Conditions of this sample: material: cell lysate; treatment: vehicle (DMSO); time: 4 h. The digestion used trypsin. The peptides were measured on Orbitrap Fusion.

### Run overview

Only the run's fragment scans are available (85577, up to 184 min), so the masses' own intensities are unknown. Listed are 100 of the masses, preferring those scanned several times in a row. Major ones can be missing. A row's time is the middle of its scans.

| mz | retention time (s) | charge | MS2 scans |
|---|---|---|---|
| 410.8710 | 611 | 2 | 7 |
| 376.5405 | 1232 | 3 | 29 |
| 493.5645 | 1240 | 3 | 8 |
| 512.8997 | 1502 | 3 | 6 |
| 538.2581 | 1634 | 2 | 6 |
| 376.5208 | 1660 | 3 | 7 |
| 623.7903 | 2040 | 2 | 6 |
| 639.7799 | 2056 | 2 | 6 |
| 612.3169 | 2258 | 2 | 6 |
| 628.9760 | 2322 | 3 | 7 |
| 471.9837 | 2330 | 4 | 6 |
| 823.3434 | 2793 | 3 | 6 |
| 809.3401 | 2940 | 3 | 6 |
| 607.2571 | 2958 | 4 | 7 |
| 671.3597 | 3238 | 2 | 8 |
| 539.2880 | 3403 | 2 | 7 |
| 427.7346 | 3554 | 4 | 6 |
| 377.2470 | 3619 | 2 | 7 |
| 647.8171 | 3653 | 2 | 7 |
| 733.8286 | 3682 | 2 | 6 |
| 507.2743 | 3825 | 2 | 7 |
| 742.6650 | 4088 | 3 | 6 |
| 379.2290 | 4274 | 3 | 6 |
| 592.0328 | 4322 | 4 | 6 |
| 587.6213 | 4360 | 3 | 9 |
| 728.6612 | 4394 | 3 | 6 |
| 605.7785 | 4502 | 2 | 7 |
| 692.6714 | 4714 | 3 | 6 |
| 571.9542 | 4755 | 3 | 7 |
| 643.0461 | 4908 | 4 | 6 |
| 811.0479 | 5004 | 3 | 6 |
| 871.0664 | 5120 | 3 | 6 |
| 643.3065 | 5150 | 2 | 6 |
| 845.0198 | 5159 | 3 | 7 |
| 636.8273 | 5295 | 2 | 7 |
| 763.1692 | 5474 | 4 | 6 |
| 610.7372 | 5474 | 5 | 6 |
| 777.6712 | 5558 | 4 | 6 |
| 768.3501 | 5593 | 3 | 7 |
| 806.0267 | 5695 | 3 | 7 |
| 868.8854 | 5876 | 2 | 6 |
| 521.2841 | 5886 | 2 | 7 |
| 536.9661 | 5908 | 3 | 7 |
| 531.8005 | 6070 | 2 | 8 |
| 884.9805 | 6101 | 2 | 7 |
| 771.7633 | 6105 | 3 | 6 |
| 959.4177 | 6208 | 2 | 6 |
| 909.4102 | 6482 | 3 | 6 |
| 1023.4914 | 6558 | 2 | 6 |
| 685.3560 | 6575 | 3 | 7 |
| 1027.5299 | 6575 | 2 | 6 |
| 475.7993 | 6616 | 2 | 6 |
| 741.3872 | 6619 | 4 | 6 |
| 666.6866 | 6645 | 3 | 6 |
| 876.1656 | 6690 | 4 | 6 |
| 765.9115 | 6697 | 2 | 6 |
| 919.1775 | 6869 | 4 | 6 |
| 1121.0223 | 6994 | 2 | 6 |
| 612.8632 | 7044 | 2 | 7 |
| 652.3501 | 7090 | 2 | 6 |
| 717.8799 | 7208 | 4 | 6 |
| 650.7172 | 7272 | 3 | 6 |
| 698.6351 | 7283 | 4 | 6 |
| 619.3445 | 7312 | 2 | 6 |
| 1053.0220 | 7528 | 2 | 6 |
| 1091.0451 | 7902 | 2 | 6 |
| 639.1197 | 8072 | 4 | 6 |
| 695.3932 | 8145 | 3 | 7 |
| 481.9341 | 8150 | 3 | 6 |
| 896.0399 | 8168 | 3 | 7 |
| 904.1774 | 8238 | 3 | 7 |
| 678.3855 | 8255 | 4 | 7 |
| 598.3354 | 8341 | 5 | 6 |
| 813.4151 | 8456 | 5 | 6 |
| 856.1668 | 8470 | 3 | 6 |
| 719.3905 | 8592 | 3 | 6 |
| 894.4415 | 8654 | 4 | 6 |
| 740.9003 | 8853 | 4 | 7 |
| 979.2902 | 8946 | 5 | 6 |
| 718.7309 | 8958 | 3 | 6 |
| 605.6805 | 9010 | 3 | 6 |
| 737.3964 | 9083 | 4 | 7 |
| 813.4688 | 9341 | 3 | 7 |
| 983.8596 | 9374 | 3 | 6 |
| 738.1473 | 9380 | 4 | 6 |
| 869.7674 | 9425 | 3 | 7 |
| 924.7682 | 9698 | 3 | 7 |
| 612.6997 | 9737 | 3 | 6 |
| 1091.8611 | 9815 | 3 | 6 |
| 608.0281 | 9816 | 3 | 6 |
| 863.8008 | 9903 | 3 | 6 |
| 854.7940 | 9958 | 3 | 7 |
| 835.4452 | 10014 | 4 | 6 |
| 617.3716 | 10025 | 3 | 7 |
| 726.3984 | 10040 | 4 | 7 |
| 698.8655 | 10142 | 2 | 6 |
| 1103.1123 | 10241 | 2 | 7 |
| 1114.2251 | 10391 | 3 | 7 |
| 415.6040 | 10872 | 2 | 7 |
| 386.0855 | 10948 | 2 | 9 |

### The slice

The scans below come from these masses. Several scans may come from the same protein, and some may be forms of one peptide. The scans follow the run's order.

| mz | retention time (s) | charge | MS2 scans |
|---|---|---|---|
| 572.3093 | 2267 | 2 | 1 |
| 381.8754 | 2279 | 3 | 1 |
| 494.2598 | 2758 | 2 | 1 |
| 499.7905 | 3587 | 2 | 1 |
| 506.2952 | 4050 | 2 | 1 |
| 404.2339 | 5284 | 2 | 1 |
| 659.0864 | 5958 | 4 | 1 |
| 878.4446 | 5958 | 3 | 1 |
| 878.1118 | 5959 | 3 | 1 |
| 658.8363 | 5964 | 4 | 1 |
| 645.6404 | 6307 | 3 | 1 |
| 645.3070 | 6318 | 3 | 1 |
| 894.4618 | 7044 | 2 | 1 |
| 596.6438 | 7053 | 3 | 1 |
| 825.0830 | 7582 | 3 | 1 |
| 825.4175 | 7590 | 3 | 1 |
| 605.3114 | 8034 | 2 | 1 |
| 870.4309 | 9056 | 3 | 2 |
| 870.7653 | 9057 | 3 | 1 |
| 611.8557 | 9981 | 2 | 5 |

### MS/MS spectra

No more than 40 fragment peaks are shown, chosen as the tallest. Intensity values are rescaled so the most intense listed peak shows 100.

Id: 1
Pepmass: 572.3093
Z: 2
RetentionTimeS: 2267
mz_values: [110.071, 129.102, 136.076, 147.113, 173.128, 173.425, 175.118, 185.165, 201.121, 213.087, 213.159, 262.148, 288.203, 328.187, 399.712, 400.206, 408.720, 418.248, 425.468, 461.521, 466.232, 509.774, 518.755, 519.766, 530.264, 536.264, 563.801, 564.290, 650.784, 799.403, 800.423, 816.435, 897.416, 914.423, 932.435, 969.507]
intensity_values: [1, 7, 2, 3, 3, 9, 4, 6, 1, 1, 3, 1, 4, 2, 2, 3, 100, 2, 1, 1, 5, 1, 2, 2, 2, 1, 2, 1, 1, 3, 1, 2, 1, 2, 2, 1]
Peptide call: VLDPATESRR
Est. probability: 90%
Annotation:
| m/z | ion |
|---|---|
| 175.118 | y1+ |
| 418.248 | y3+ |
| 816.435 | y7+ |
| 408.720 | y7++ |
| 466.232 | y8++ |
| 213.159 | b2+ |
| 328.187 | b3+ |
| 969.507 | b9+ |
| 530.264 | y4-NH3+ |
| 799.403 | y7-NH3+ |
| 399.712 | y7-H2O++ |
| 400.206 | y7-NH3++ |
| 914.423 | y8-NH3+ |
| 185.165 | a2+ |
| 563.801 | prec-NH3++ |
| 213.087 | int(DP) |

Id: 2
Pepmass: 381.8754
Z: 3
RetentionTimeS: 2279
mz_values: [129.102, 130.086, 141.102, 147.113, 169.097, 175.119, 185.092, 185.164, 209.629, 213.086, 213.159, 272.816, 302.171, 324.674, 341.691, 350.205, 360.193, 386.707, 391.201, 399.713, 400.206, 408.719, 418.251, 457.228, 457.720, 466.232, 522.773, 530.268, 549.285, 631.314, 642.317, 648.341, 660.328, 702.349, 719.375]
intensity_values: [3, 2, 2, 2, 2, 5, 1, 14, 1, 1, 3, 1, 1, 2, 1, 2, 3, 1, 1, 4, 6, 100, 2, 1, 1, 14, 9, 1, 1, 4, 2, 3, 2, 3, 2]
The same neutral mass as scan 1, at another charge and at about the same time. Shared peaks include that scan's b2+, y1+, y3+, y7++ and y8++.
Peptide call: VLDPATESRR
Est. probability: 99%
Annotation:
| m/z | ion |
|---|---|
| 175.119 | y1+ |
| 418.251 | y3+ |
| 209.629 | y3++ |
| 648.341 | y5+ |
| 324.674 | y5++ |
| 719.375 | y6+ |
| 360.193 | y6++ |
| 408.719 | y7++ |
| 272.816 | y7+++ |
| 466.232 | y8++ |
| 522.773 | y9++ |
| 213.159 | b2+ |
| 530.268 | y4-NH3+ |
| 631.314 | y5-NH3+ |
| 702.349 | y6-NH3+ |
| 399.713 | y7-H2O++ |
| 400.206 | y7-NH3++ |
| 457.228 | y8-H2O++ |
| 457.720 | y8-NH3++ |
| 185.164 | a2+ |
| 141.102 | int(PA-CO) |
| 169.097 | int(PA) |
| 185.092 | int(DP-CO) |
| 213.086 | int(DP) |
| 642.317 | int(PATESR) |

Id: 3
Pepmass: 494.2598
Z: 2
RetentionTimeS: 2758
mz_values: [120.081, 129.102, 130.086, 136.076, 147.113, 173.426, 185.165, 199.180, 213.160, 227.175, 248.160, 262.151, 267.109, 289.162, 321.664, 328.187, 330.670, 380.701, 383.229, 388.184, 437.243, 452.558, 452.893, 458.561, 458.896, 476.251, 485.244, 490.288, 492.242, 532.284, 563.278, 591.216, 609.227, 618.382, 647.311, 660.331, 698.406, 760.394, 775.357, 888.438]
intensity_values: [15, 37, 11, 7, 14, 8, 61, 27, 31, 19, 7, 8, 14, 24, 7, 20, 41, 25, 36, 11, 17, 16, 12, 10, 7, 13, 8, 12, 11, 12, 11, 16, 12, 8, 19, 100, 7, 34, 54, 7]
Against scan 1, this peptide measures about 156.10 Da lighter. The peaks in common include scan 1's b2+ and b3+. Shifted by that mass, divided by the ion's charge: that scan's y3+ to 262.151 (y2+ here), y7+ to 660.331 (y6+ here), y7++ to 330.670 (y6++ here), y8++ to 388.184 (y7++ here).
Peptide call: VLDPATESR
Est. probability: 99%
Annotation:
| m/z | ion |
|---|---|
| 262.151 | y2+ |
| 492.242 | y4+ |
| 563.278 | y5+ |
| 660.331 | y6+ |
| 330.670 | y6++ |
| 775.357 | y7+ |
| 388.184 | y7++ |
| 888.438 | y8+ |
| 213.160 | b2+ |
| 328.187 | b3+ |
| 321.664 | y6-H2O++ |
| 185.165 | a2+ |

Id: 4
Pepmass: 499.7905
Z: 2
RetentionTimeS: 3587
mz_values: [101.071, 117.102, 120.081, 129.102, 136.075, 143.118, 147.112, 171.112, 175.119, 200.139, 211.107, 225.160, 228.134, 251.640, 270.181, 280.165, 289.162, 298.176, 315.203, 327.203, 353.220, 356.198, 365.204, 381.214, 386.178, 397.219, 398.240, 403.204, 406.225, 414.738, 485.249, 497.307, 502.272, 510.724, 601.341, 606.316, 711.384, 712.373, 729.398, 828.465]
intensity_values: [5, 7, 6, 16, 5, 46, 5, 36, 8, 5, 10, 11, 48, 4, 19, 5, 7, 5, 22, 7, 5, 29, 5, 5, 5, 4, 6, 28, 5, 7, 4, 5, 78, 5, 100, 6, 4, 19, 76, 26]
Peptide call: GIVQVVNNR
Est. probability: 99%
Annotation:
| m/z | ion |
|---|---|
| 175.119 | y1+ |
| 289.162 | y2+ |
| 403.204 | y3+ |
| 502.272 | y4+ |
| 251.640 | y4++ |
| 601.341 | y5+ |
| 729.398 | y6+ |
| 365.204 | y6++ |
| 828.465 | y7+ |
| 414.738 | y7++ |
| 171.112 | b2+ |
| 270.181 | b3+ |
| 398.240 | b4+ |
| 497.307 | b5+ |
| 386.178 | y3-NH3+ |
| 485.249 | y4-NH3+ |
| 712.373 | y6-NH3+ |
| 406.225 | y7-NH3++ |
| 381.214 | b4-NH3+ |
| 143.118 | a2+ |
| 200.139 | int(VQ-CO) |
| 228.134 | int(VQ) |
| 327.203 | int(VQV) |
| 101.071 | immonium Q |

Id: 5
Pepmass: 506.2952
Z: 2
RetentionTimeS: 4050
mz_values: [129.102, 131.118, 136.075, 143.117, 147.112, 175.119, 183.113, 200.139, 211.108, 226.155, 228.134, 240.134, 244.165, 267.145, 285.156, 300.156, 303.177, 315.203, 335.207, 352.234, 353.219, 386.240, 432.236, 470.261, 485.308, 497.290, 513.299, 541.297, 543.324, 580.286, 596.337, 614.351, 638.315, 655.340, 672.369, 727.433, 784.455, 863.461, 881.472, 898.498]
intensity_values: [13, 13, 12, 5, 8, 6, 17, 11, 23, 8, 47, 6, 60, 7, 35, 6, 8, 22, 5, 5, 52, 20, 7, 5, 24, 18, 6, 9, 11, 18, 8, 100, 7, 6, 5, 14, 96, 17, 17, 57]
Peptide call: INGIEVAAPK
Est. probability: 99%
Annotation:
| m/z | ion |
|---|---|
| 147.112 | y1+ |
| 244.165 | y2+ |
| 315.203 | y3+ |
| 386.240 | y4+ |
| 485.308 | y5+ |
| 614.351 | y6+ |
| 727.433 | y7+ |
| 784.455 | y8+ |
| 898.498 | y9+ |
| 228.134 | b2+ |
| 285.156 | b3+ |
| 129.102 | y1-H2O+ |
| 226.155 | y2-H2O+ |
| 596.337 | y6-H2O+ |
| 881.472 | y9-NH3+ |
| 211.108 | b2-NH3+ |
| 267.145 | b3-H2O+ |
| 200.139 | a2+ |
| 497.290 | prec-H2O++ |
| 240.134 | int(AAP) |
| 300.156 | int(GIE) |

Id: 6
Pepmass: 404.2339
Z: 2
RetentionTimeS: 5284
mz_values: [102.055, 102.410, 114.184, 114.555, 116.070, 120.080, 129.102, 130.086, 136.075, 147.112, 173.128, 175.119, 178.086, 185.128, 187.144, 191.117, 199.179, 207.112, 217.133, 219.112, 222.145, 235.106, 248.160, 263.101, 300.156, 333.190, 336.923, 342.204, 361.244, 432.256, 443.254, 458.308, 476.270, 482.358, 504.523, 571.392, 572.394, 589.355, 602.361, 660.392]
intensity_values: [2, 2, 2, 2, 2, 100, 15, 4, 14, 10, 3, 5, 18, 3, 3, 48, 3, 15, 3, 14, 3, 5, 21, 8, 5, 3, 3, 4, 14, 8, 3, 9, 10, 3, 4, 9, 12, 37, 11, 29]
Peptide call: FALDLTK
Est. probability: 99%
Annotation:
| m/z | ion |
|---|---|
| 147.112 | y1+ |
| 248.160 | y2+ |
| 361.244 | y3+ |
| 476.270 | y4+ |
| 589.355 | y5+ |
| 660.392 | y6+ |
| 219.112 | b2+ |
| 129.102 | y1-H2O+ |
| 130.086 | y1-NH3+ |
| 191.117 | a2+ |
| 185.128 | int(AL) |
| 300.156 | int(ALD) |
| 342.204 | int(LDL) |
| 120.080 | immonium F |

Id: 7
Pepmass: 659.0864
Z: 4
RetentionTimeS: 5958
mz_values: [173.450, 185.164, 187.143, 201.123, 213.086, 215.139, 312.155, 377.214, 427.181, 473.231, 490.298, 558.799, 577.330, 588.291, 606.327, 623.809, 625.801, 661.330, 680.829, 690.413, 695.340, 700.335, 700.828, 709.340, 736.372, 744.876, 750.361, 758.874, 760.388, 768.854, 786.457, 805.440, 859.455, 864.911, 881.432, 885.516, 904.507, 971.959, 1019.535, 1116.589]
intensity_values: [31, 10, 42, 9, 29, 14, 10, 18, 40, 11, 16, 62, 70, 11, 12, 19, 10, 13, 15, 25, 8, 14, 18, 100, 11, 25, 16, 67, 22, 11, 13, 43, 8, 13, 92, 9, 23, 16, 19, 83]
Peptide call: KFEIGREDEAANGVPDVDISITTR picked at isotope +1
Est. probability: 99%
Annotation:
| m/z | ion |
|---|---|
| 377.214 | y3+ |
| 490.298 | y4+ |
| 577.330 | y5+ |
| 690.413 | y6+ |
| 805.440 | y7+ |
| 904.507 | y8+ |
| 1019.535 | y9+ |
| 1116.589 | y10+ |
| 558.799 | y10++ |
| 588.291 | b10++ |
| 623.809 | b11++ |
| 680.829 | b12++ |
| 709.340 | b13++ |
| 473.231 | b13+++ |
| 758.874 | b14++ |
| 864.911 | b16++ |
| 971.959 | b18++ |
| 700.335 | b13-H2O++ |
| 700.828 | b13-NH3++ |
| 750.361 | b14-NH3++ |
| 187.143 | int(IT-CO) |
| 201.123 | int(IS) |
| 213.086 | int(PD) |
| 215.139 | int(IT) |
| 312.155 | int(VPD) |
| 427.181 | int(PDVD) |

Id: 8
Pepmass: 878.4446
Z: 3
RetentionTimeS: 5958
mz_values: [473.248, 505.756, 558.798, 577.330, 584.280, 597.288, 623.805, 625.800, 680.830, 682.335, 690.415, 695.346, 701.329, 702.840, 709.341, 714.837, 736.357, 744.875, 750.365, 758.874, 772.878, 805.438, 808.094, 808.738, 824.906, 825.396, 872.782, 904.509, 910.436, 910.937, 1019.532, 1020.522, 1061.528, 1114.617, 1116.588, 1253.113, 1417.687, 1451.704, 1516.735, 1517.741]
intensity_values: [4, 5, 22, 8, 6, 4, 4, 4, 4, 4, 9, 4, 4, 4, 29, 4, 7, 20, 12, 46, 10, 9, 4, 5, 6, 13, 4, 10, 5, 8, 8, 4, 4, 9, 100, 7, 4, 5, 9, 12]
Peptide call: KFEIGREDEAANGVPDVDISITTR picked at isotope +1
Est. probability: 90%
Annotation:
| m/z | ion |
|---|---|
| 577.330 | y5+ |
| 690.415 | y6+ |
| 805.438 | y7+ |
| 904.509 | y8+ |
| 1019.532 | y9+ |
| 1116.588 | y10+ |
| 558.798 | y10++ |
| 623.805 | b11++ |
| 680.830 | b12++ |
| 1417.687 | b13+ |
| 709.341 | b13++ |
| 1516.735 | b14+ |
| 758.874 | b14++ |
| 750.365 | b14-NH3++ |
| 1517.741 | b14+ 13C |

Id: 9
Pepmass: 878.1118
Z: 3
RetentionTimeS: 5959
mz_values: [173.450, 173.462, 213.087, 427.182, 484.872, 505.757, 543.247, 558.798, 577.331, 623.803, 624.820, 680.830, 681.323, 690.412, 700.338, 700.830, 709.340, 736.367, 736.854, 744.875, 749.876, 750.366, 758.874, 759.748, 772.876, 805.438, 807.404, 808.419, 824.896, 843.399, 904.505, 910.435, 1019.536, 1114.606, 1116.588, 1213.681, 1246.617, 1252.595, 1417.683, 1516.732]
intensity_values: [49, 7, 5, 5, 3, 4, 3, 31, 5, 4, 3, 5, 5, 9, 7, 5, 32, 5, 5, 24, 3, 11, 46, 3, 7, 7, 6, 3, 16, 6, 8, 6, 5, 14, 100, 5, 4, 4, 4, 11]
Peptide call: KFEIGREDEAANGVPDVDISITTR
Est. probability: 90%
Annotation:
| m/z | ion |
|---|---|
| 577.331 | y5+ |
| 690.412 | y6+ |
| 805.438 | y7+ |
| 904.505 | y8+ |
| 1019.536 | y9+ |
| 1116.588 | y10+ |
| 558.798 | y10++ |
| 1252.595 | y23++ |
| 1246.617 | b11+ |
| 623.803 | b11++ |
| 680.830 | b12++ |
| 1417.683 | b13+ |
| 709.340 | b13++ |
| 1516.732 | b14+ |
| 758.874 | b14++ |
| 807.404 | b15++ |
| 700.338 | b13-H2O++ |
| 700.830 | b13-NH3++ |
| 749.876 | b14-H2O++ |
| 750.366 | b14-NH3++ |
| 213.087 | int(PD) |
| 427.182 | int(PDVD) |

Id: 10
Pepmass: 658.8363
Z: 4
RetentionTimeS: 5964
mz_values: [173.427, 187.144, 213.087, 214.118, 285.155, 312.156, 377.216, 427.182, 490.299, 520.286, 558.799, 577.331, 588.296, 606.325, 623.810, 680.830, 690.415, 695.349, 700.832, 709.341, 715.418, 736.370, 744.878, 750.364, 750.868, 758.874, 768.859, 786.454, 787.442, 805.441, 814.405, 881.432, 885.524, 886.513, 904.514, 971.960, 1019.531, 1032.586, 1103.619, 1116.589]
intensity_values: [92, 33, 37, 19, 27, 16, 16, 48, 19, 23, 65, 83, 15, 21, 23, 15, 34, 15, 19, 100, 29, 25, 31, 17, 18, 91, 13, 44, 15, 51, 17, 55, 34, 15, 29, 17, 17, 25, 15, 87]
Same neutral mass as scan 9, at another charge and at about the same time. Recurring here: that scan's b14++, y5+, y6+, y7+, y8+, y9+, y10+ and y10++.
Peptide call: KFEIGREDEAANGVPDVDISITTR
Est. probability: 99%
Annotation:
| m/z | ion |
|---|---|
| 377.216 | y3+ |
| 490.299 | y4+ |
| 577.331 | y5+ |
| 690.415 | y6+ |
| 805.441 | y7+ |
| 904.514 | y8+ |
| 1019.531 | y9+ |
| 1116.589 | y10+ |
| 558.799 | y10++ |
| 588.296 | b10++ |
| 623.810 | b11++ |
| 680.830 | b12++ |
| 709.341 | b13++ |
| 758.874 | b14++ |
| 971.960 | b18++ |
| 787.442 | y7-H2O+ |
| 886.513 | y8-H2O+ |
| 700.832 | b13-NH3++ |
| 750.364 | b14-NH3++ |
| 213.087 | int(PD) |
| 312.156 | int(VPD) |
| 427.182 | int(PDVD) |
| 750.868 | b14-NH3++ 13C |

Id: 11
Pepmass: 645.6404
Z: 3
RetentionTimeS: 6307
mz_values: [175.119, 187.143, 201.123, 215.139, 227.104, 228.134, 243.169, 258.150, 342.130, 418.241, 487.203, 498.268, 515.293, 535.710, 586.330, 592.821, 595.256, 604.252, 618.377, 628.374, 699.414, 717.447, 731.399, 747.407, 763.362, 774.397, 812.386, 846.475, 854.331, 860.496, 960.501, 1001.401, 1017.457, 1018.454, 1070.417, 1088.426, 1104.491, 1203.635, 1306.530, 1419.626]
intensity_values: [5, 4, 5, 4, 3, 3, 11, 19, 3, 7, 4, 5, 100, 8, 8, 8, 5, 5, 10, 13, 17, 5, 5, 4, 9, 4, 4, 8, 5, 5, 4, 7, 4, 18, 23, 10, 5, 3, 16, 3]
Peptide call: VQSHGDDDFSFAIPGVSR picked at isotope +1
Est. probability: 99%
Annotation:
| m/z | ion |
|---|---|
| 175.119 | y1+ |
| 418.241 | y4+ |
| 515.293 | y5+ |
| 258.150 | y5++ |
| 628.374 | y6+ |
| 699.414 | y7+ |
| 846.475 | y8+ |
| 228.134 | b2+ |
| 854.331 | b8+ |
| 1001.401 | b9+ |
| 1088.426 | b10+ |
| 1306.530 | b12+ |
| 1419.626 | b13+ |
| 498.268 | y5-NH3+ |
| 1070.417 | b10-H2O+ |
| 535.710 | b10-H2O++ |

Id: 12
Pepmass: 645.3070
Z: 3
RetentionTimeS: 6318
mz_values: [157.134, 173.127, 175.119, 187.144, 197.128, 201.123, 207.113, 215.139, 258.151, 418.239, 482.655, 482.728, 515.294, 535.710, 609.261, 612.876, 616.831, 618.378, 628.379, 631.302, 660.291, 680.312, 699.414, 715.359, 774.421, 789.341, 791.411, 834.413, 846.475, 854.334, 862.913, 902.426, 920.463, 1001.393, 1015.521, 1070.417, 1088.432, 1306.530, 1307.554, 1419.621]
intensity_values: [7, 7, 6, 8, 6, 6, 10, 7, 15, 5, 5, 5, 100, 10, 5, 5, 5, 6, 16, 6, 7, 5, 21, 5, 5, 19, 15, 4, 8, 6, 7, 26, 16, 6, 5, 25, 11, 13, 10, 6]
Peptide call: VQSHGDDDFSFAIPGVSR
Est. probability: 90%
Annotation:
| m/z | ion |
|---|---|
| 175.119 | y1+ |
| 418.239 | y4+ |
| 515.294 | y5+ |
| 258.151 | y5++ |
| 628.379 | y6+ |
| 699.414 | y7+ |
| 846.475 | y8+ |
| 854.334 | b8+ |
| 1001.393 | b9+ |
| 1088.432 | b10+ |
| 1306.530 | b12+ |
| 1419.621 | b13+ |
| 1070.417 | b10-H2O+ |
| 535.710 | b10-H2O++ |

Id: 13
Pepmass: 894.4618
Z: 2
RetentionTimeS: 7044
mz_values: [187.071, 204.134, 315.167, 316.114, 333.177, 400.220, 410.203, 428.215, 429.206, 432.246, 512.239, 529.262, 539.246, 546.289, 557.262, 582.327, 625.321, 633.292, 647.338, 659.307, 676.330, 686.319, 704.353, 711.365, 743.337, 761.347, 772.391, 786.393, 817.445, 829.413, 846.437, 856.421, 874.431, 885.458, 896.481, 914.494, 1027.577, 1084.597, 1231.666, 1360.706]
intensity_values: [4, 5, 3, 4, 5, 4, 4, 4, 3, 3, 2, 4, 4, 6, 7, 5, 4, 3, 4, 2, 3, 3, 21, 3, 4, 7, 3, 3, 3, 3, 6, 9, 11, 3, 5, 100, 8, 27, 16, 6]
Peptide call: AGLGEEFGLPIGTNVEGK
Est. probability: 99%
Annotation:
| m/z | ion |
|---|---|
| 204.134 | y2+ |
| 333.177 | y3+ |
| 432.246 | y4+ |
| 546.289 | y5+ |
| 647.338 | y6+ |
| 704.353 | y7+ |
| 817.445 | y8+ |
| 914.494 | y9+ |
| 1027.577 | y10+ |
| 1084.597 | y11+ |
| 1231.666 | y12+ |
| 1360.706 | y13+ |
| 428.215 | b5+ |
| 557.262 | b6+ |
| 761.347 | b8+ |
| 874.431 | b9+ |
| 315.167 | y3-H2O+ |
| 529.262 | y5-NH3+ |
| 896.481 | y9-H2O+ |
| 410.203 | b5-H2O+ |
| 539.246 | b6-H2O+ |
| 686.319 | b7-H2O+ |
| 743.337 | b8-H2O+ |
| 856.421 | b9-H2O+ |
| 400.220 | a5+ |
| 846.437 | a9+ |
| 885.458 | prec-H2O++ |
| 187.071 | int(GE) |
| 316.114 | int(GEE) |
| 582.327 | int(PIGTNV) |

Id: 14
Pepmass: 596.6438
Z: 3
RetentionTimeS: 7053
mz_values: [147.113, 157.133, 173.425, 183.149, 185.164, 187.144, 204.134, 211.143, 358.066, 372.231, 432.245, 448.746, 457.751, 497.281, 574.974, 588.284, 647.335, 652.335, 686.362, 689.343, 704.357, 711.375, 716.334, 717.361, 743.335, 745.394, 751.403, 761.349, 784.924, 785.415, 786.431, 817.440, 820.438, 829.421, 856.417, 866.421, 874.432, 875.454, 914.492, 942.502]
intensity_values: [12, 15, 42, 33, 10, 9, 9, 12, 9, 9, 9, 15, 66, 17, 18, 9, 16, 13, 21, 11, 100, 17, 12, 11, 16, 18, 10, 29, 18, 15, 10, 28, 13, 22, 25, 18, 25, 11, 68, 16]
Same neutral mass as scan 13, in a different charge state and at about the same time. Shared peaks include scan 13's b8+, b9+, y2+, y4+, y6+, y7+, y8+ and y9+.
Peptide call: AGLGEEFGLPIGTNVEGK
Est. probability: 99%
Annotation:
| m/z | ion |
|---|---|
| 147.113 | y1+ |
| 204.134 | y2+ |
| 432.245 | y4+ |
| 647.335 | y6+ |
| 704.357 | y7+ |
| 817.440 | y8+ |
| 914.492 | y9+ |
| 457.751 | y9++ |
| 761.349 | b8+ |
| 874.432 | b9+ |
| 448.746 | y9-H2O++ |
| 743.335 | b8-H2O+ |
| 856.417 | b9-H2O+ |
| 183.149 | int(LP-CO) |
| 211.143 | int(LP) |

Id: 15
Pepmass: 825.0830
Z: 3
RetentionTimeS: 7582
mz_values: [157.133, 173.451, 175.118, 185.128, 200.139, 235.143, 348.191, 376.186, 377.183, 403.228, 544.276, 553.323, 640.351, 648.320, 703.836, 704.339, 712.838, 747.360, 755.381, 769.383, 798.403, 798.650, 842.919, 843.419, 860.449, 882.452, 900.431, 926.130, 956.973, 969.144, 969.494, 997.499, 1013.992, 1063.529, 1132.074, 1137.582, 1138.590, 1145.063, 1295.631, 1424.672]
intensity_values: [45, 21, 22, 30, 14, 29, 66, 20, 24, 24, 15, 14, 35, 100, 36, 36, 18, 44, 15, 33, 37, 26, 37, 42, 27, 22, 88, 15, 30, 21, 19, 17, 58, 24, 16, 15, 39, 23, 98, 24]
Peptide call: AIYVNIDFLEPNSHISAADLDR
Est. probability: 99%
Annotation:
| m/z | ion |
|---|---|
| 175.118 | y1+ |
| 403.228 | y3+ |
| 747.360 | y7+ |
| 860.449 | y8+ |
| 997.499 | y9+ |
| 1295.631 | y12+ |
| 648.320 | y12++ |
| 1424.672 | y13+ |
| 712.838 | y13++ |
| 769.383 | y14++ |
| 842.919 | y15++ |
| 900.431 | y16++ |
| 956.973 | y17++ |
| 1013.992 | y18++ |
| 1063.529 | y19++ |
| 1145.063 | y20++ |
| 185.128 | b2+ |
| 348.191 | b3+ |
| 843.419 | y8-NH3+ |
| 703.836 | y13-H2O++ |
| 544.276 | b5-NH3+ |
| 798.403 | b14-H2O++ |
| 969.494 | b18-H2O++ |
| 157.133 | a2+ |
| 376.186 | int(IDF) |
| 377.183 | int(YVN) |
| 704.339 | y13-H2O++ 13C |

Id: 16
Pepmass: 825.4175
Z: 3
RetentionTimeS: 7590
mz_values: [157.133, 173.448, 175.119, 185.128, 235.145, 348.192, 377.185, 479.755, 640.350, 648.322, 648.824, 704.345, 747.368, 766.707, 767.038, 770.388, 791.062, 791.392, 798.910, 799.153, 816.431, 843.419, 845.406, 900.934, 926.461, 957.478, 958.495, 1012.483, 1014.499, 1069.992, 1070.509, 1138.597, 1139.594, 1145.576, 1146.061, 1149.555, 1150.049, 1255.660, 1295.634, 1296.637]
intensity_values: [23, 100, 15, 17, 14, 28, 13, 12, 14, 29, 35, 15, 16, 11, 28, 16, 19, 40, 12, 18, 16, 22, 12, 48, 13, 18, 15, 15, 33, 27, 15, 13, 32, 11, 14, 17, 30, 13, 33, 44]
Peptide call: AIYVNIDFLEPNSHISAADLDR picked at isotope +1
Est. probability: 50%
Other contenders: AIYVNIDFLEPN[+0.9840]SHISAADLDR - 10%
Either deamidation, or the instrument picked a heavier isotope.
Annotation (top candidate):
| m/z | ion |
|---|---|
| 175.119 | y1+ |
| 747.368 | y7+ |
| 1295.634 | y12+ |
| 648.322 | y12++ |
| 185.128 | b2+ |
| 348.192 | b3+ |
| 1150.049 | b21++ |
| 843.419 | y8-NH3+ |
| 157.133 | a2+ |
| 377.185 | int(YVN) |
| 648.824 | y12++ 13C |
| 1296.637 | y12+ 13C |

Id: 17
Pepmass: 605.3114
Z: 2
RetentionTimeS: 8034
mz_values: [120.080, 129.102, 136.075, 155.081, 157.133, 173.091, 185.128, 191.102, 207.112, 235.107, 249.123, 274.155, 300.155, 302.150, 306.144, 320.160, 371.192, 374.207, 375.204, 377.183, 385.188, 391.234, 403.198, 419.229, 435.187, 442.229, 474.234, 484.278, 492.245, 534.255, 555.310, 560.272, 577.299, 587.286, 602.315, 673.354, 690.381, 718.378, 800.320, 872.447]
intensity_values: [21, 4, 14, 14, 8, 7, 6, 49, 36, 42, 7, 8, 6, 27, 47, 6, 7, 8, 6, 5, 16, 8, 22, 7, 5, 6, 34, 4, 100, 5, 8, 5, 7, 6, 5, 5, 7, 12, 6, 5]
Peptide call: AYAIEGLPGFTA
Est. probability: 99%
Annotation:
| m/z | ion |
|---|---|
| 191.102 | y2+ |
| 492.245 | y5+ |
| 235.107 | b2+ |
| 306.144 | b3+ |
| 419.229 | b4+ |
| 718.378 | b7+ |
| 872.447 | b9+ |
| 173.091 | y2-H2O+ |
| 320.160 | y3-H2O+ |
| 377.183 | y4-H2O+ |
| 474.234 | y5-H2O+ |
| 587.286 | b6-H2O+ |
| 207.112 | a2+ |
| 391.234 | a4+ |
| 690.381 | a7+ |
| 155.081 | int(PG) |
| 157.133 | int(AI-CO) |
| 185.128 | int(AI) |
| 249.123 | int(FT) |
| 300.155 | int(IEG) |
| 302.150 | int(PGF) |
| 371.192 | int(AIEG) |
| 403.198 | int(PGFT) |
| 120.080 | immonium F |
| 136.075 | immonium Y |

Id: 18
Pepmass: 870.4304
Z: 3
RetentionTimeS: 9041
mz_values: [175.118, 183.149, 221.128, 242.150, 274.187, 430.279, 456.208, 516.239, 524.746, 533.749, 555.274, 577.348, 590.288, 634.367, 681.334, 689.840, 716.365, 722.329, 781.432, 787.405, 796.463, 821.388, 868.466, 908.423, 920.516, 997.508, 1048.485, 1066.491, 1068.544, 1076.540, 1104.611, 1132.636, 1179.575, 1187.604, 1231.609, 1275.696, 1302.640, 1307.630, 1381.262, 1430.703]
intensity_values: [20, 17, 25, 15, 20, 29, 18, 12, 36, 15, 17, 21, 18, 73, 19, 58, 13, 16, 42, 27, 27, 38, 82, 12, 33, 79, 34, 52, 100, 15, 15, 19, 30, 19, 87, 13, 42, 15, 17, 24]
Peptide call: AGNHLNDVSSAIQAYAESFGFGVVR
Est. probability: 99%
Annotation:
| m/z | ion |
|---|---|
| 175.118 | y1+ |
| 274.187 | y2+ |
| 430.279 | y4+ |
| 577.348 | y5+ |
| 634.367 | y6+ |
| 781.432 | y7+ |
| 868.466 | y8+ |
| 997.508 | y9+ |
| 1068.544 | y10+ |
| 1231.609 | y11+ |
| 1302.640 | y12+ |
| 1430.703 | y13+ |
| 722.329 | b7+ |
| 821.388 | b8+ |
| 908.423 | b9+ |
| 1066.491 | b11+ |
| 533.749 | b11++ |
| 1179.575 | b12+ |
| 590.288 | b12++ |
| 1307.630 | b13+ |
| 689.840 | b14++ |
| 1048.485 | b11-H2O+ |
| 524.746 | b11-H2O++ |
| 681.334 | b14-NH3++ |
| 242.150 | int(IQ) |

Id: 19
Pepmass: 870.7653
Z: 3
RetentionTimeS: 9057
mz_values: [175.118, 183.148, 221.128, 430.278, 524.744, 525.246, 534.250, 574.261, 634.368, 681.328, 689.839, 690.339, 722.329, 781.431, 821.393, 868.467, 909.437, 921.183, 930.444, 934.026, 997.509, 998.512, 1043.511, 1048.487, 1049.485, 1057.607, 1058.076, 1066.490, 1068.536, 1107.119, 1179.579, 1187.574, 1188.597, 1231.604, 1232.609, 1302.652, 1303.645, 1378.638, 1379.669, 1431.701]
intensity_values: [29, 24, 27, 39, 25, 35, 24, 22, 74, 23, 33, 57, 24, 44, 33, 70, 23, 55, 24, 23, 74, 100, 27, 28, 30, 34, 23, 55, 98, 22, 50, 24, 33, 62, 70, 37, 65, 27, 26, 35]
Peptide call: AGNHLNDVSSAIQAYAESFGFGVVR picked at isotope +1
Est. probability: 99%
Annotation:
| m/z | ion |
|---|---|
| 175.118 | y1+ |
| 430.278 | y4+ |
| 634.368 | y6+ |
| 781.431 | y7+ |
| 868.467 | y8+ |
| 997.509 | y9+ |
| 1068.536 | y10+ |
| 1231.604 | y11+ |
| 1302.652 | y12+ |
| 722.329 | b7+ |
| 821.393 | b8+ |
| 1066.490 | b11+ |
| 1179.579 | b12+ |
| 689.839 | b14++ |
| 1232.609 | y23-NH3++ |
| 1048.487 | b11-H2O+ |
| 1049.485 | b11-NH3+ |
| 524.744 | b11-H2O++ |
| 525.246 | b11-NH3++ |
| 681.328 | b14-NH3++ |
| 690.339 | b14++ 13C |
| 998.512 | y9+ 13C |
| 1303.645 | y12+ 13C |

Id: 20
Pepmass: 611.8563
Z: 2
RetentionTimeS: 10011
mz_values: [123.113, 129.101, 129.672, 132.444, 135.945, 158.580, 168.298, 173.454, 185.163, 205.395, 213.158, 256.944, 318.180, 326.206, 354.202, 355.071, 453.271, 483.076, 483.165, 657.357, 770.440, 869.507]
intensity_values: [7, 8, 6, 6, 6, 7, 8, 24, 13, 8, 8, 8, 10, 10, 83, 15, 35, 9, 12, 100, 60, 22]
Peptide call: unassigned

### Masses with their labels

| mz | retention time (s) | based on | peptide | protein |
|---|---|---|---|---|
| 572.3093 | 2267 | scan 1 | VLDPATESRR | Cyclase (A0A3E2VK25) |
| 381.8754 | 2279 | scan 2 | VLDPATESRR | Cyclase (A0A3E2VK25) |
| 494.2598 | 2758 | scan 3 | VLDPATESR | Cyclase (A0A3E2VK25) |
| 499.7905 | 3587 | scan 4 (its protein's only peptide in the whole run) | GIVQVVNNR | atpC (rests on one peptide) |
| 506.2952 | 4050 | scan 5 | INGIEVAAPK | Hydrogenase, Fe-only (C0D6H4) |
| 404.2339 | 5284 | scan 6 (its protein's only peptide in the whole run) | FALDLTK | SDR family NAD(P)-dependent oxidoreductase (A0A3E2VIL5) (rests on one peptide) |
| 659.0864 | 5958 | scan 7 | KFEIGREDEAANGVPDVDISITTR picked at isotope +1 | Hydrogenase, Fe-only (C0D6H4) |
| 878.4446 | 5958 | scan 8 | KFEIGREDEAANGVPDVDISITTR picked at isotope +1 | Hydrogenase, Fe-only (C0D6H4) |
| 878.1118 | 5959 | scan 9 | KFEIGREDEAANGVPDVDISITTR | Hydrogenase, Fe-only (C0D6H4) |
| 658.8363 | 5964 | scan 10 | KFEIGREDEAANGVPDVDISITTR | Hydrogenase, Fe-only (C0D6H4) |
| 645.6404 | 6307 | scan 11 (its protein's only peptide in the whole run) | VQSHGDDDFSFAIPGVSR picked at isotope +1 | PilT/PilU family type 4a pilus ATPase (A0A3E2VQC7) (rests on one peptide) |
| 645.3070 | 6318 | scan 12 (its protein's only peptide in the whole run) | VQSHGDDDFSFAIPGVSR | PilT/PilU family type 4a pilus ATPase (A0A3E2VQC7) (rests on one peptide) |
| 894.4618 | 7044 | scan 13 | AGLGEEFGLPIGTNVEGK | Hydrogenase, Fe-only (C0D6H4) |
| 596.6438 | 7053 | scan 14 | AGLGEEFGLPIGTNVEGK | Hydrogenase, Fe-only (C0D6H4) |
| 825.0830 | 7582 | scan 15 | AIYVNIDFLEPNSHISAADLDR | Cyclase (A0A3E2VK25) |
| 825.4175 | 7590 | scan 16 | AIYVNIDFLEPNSHISAADLDR picked at isotope +1 (uncertain) | Cyclase (A0A3E2VK25), if the peptide is right |
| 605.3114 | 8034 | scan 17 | AYAIEGLPGFTA | Cyclase (A0A3E2VK25) |
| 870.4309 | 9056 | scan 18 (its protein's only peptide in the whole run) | AGNHLNDVSSAIQAYAESFGFGVVR | map (rests on one peptide) |
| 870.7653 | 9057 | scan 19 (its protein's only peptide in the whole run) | AGNHLNDVSSAIQAYAESFGFGVVR picked at isotope +1 | map (rests on one peptide) |
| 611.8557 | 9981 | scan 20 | unknown | - |

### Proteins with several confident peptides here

- Scans 1, 2, 3, 15 and 17: 4 peptides of Cyclase (ABID13_003992, A0A3E2VK25, Enterocloster citroniae). These scans cover residues 18-27, 81-102 and 218-229 of its 229 residues. Scan 16 may belong here too.
- Scans 5, 7, 8, 9, 10, 13 and 14: 3 peptides of Hydrogenase, Fe-only (CLOSTASPAR_04871, C0D6H4, [Clostridium] asparagiforme). These scans cover residues 8-17, 236-253 and 360-383 of its 419 residues.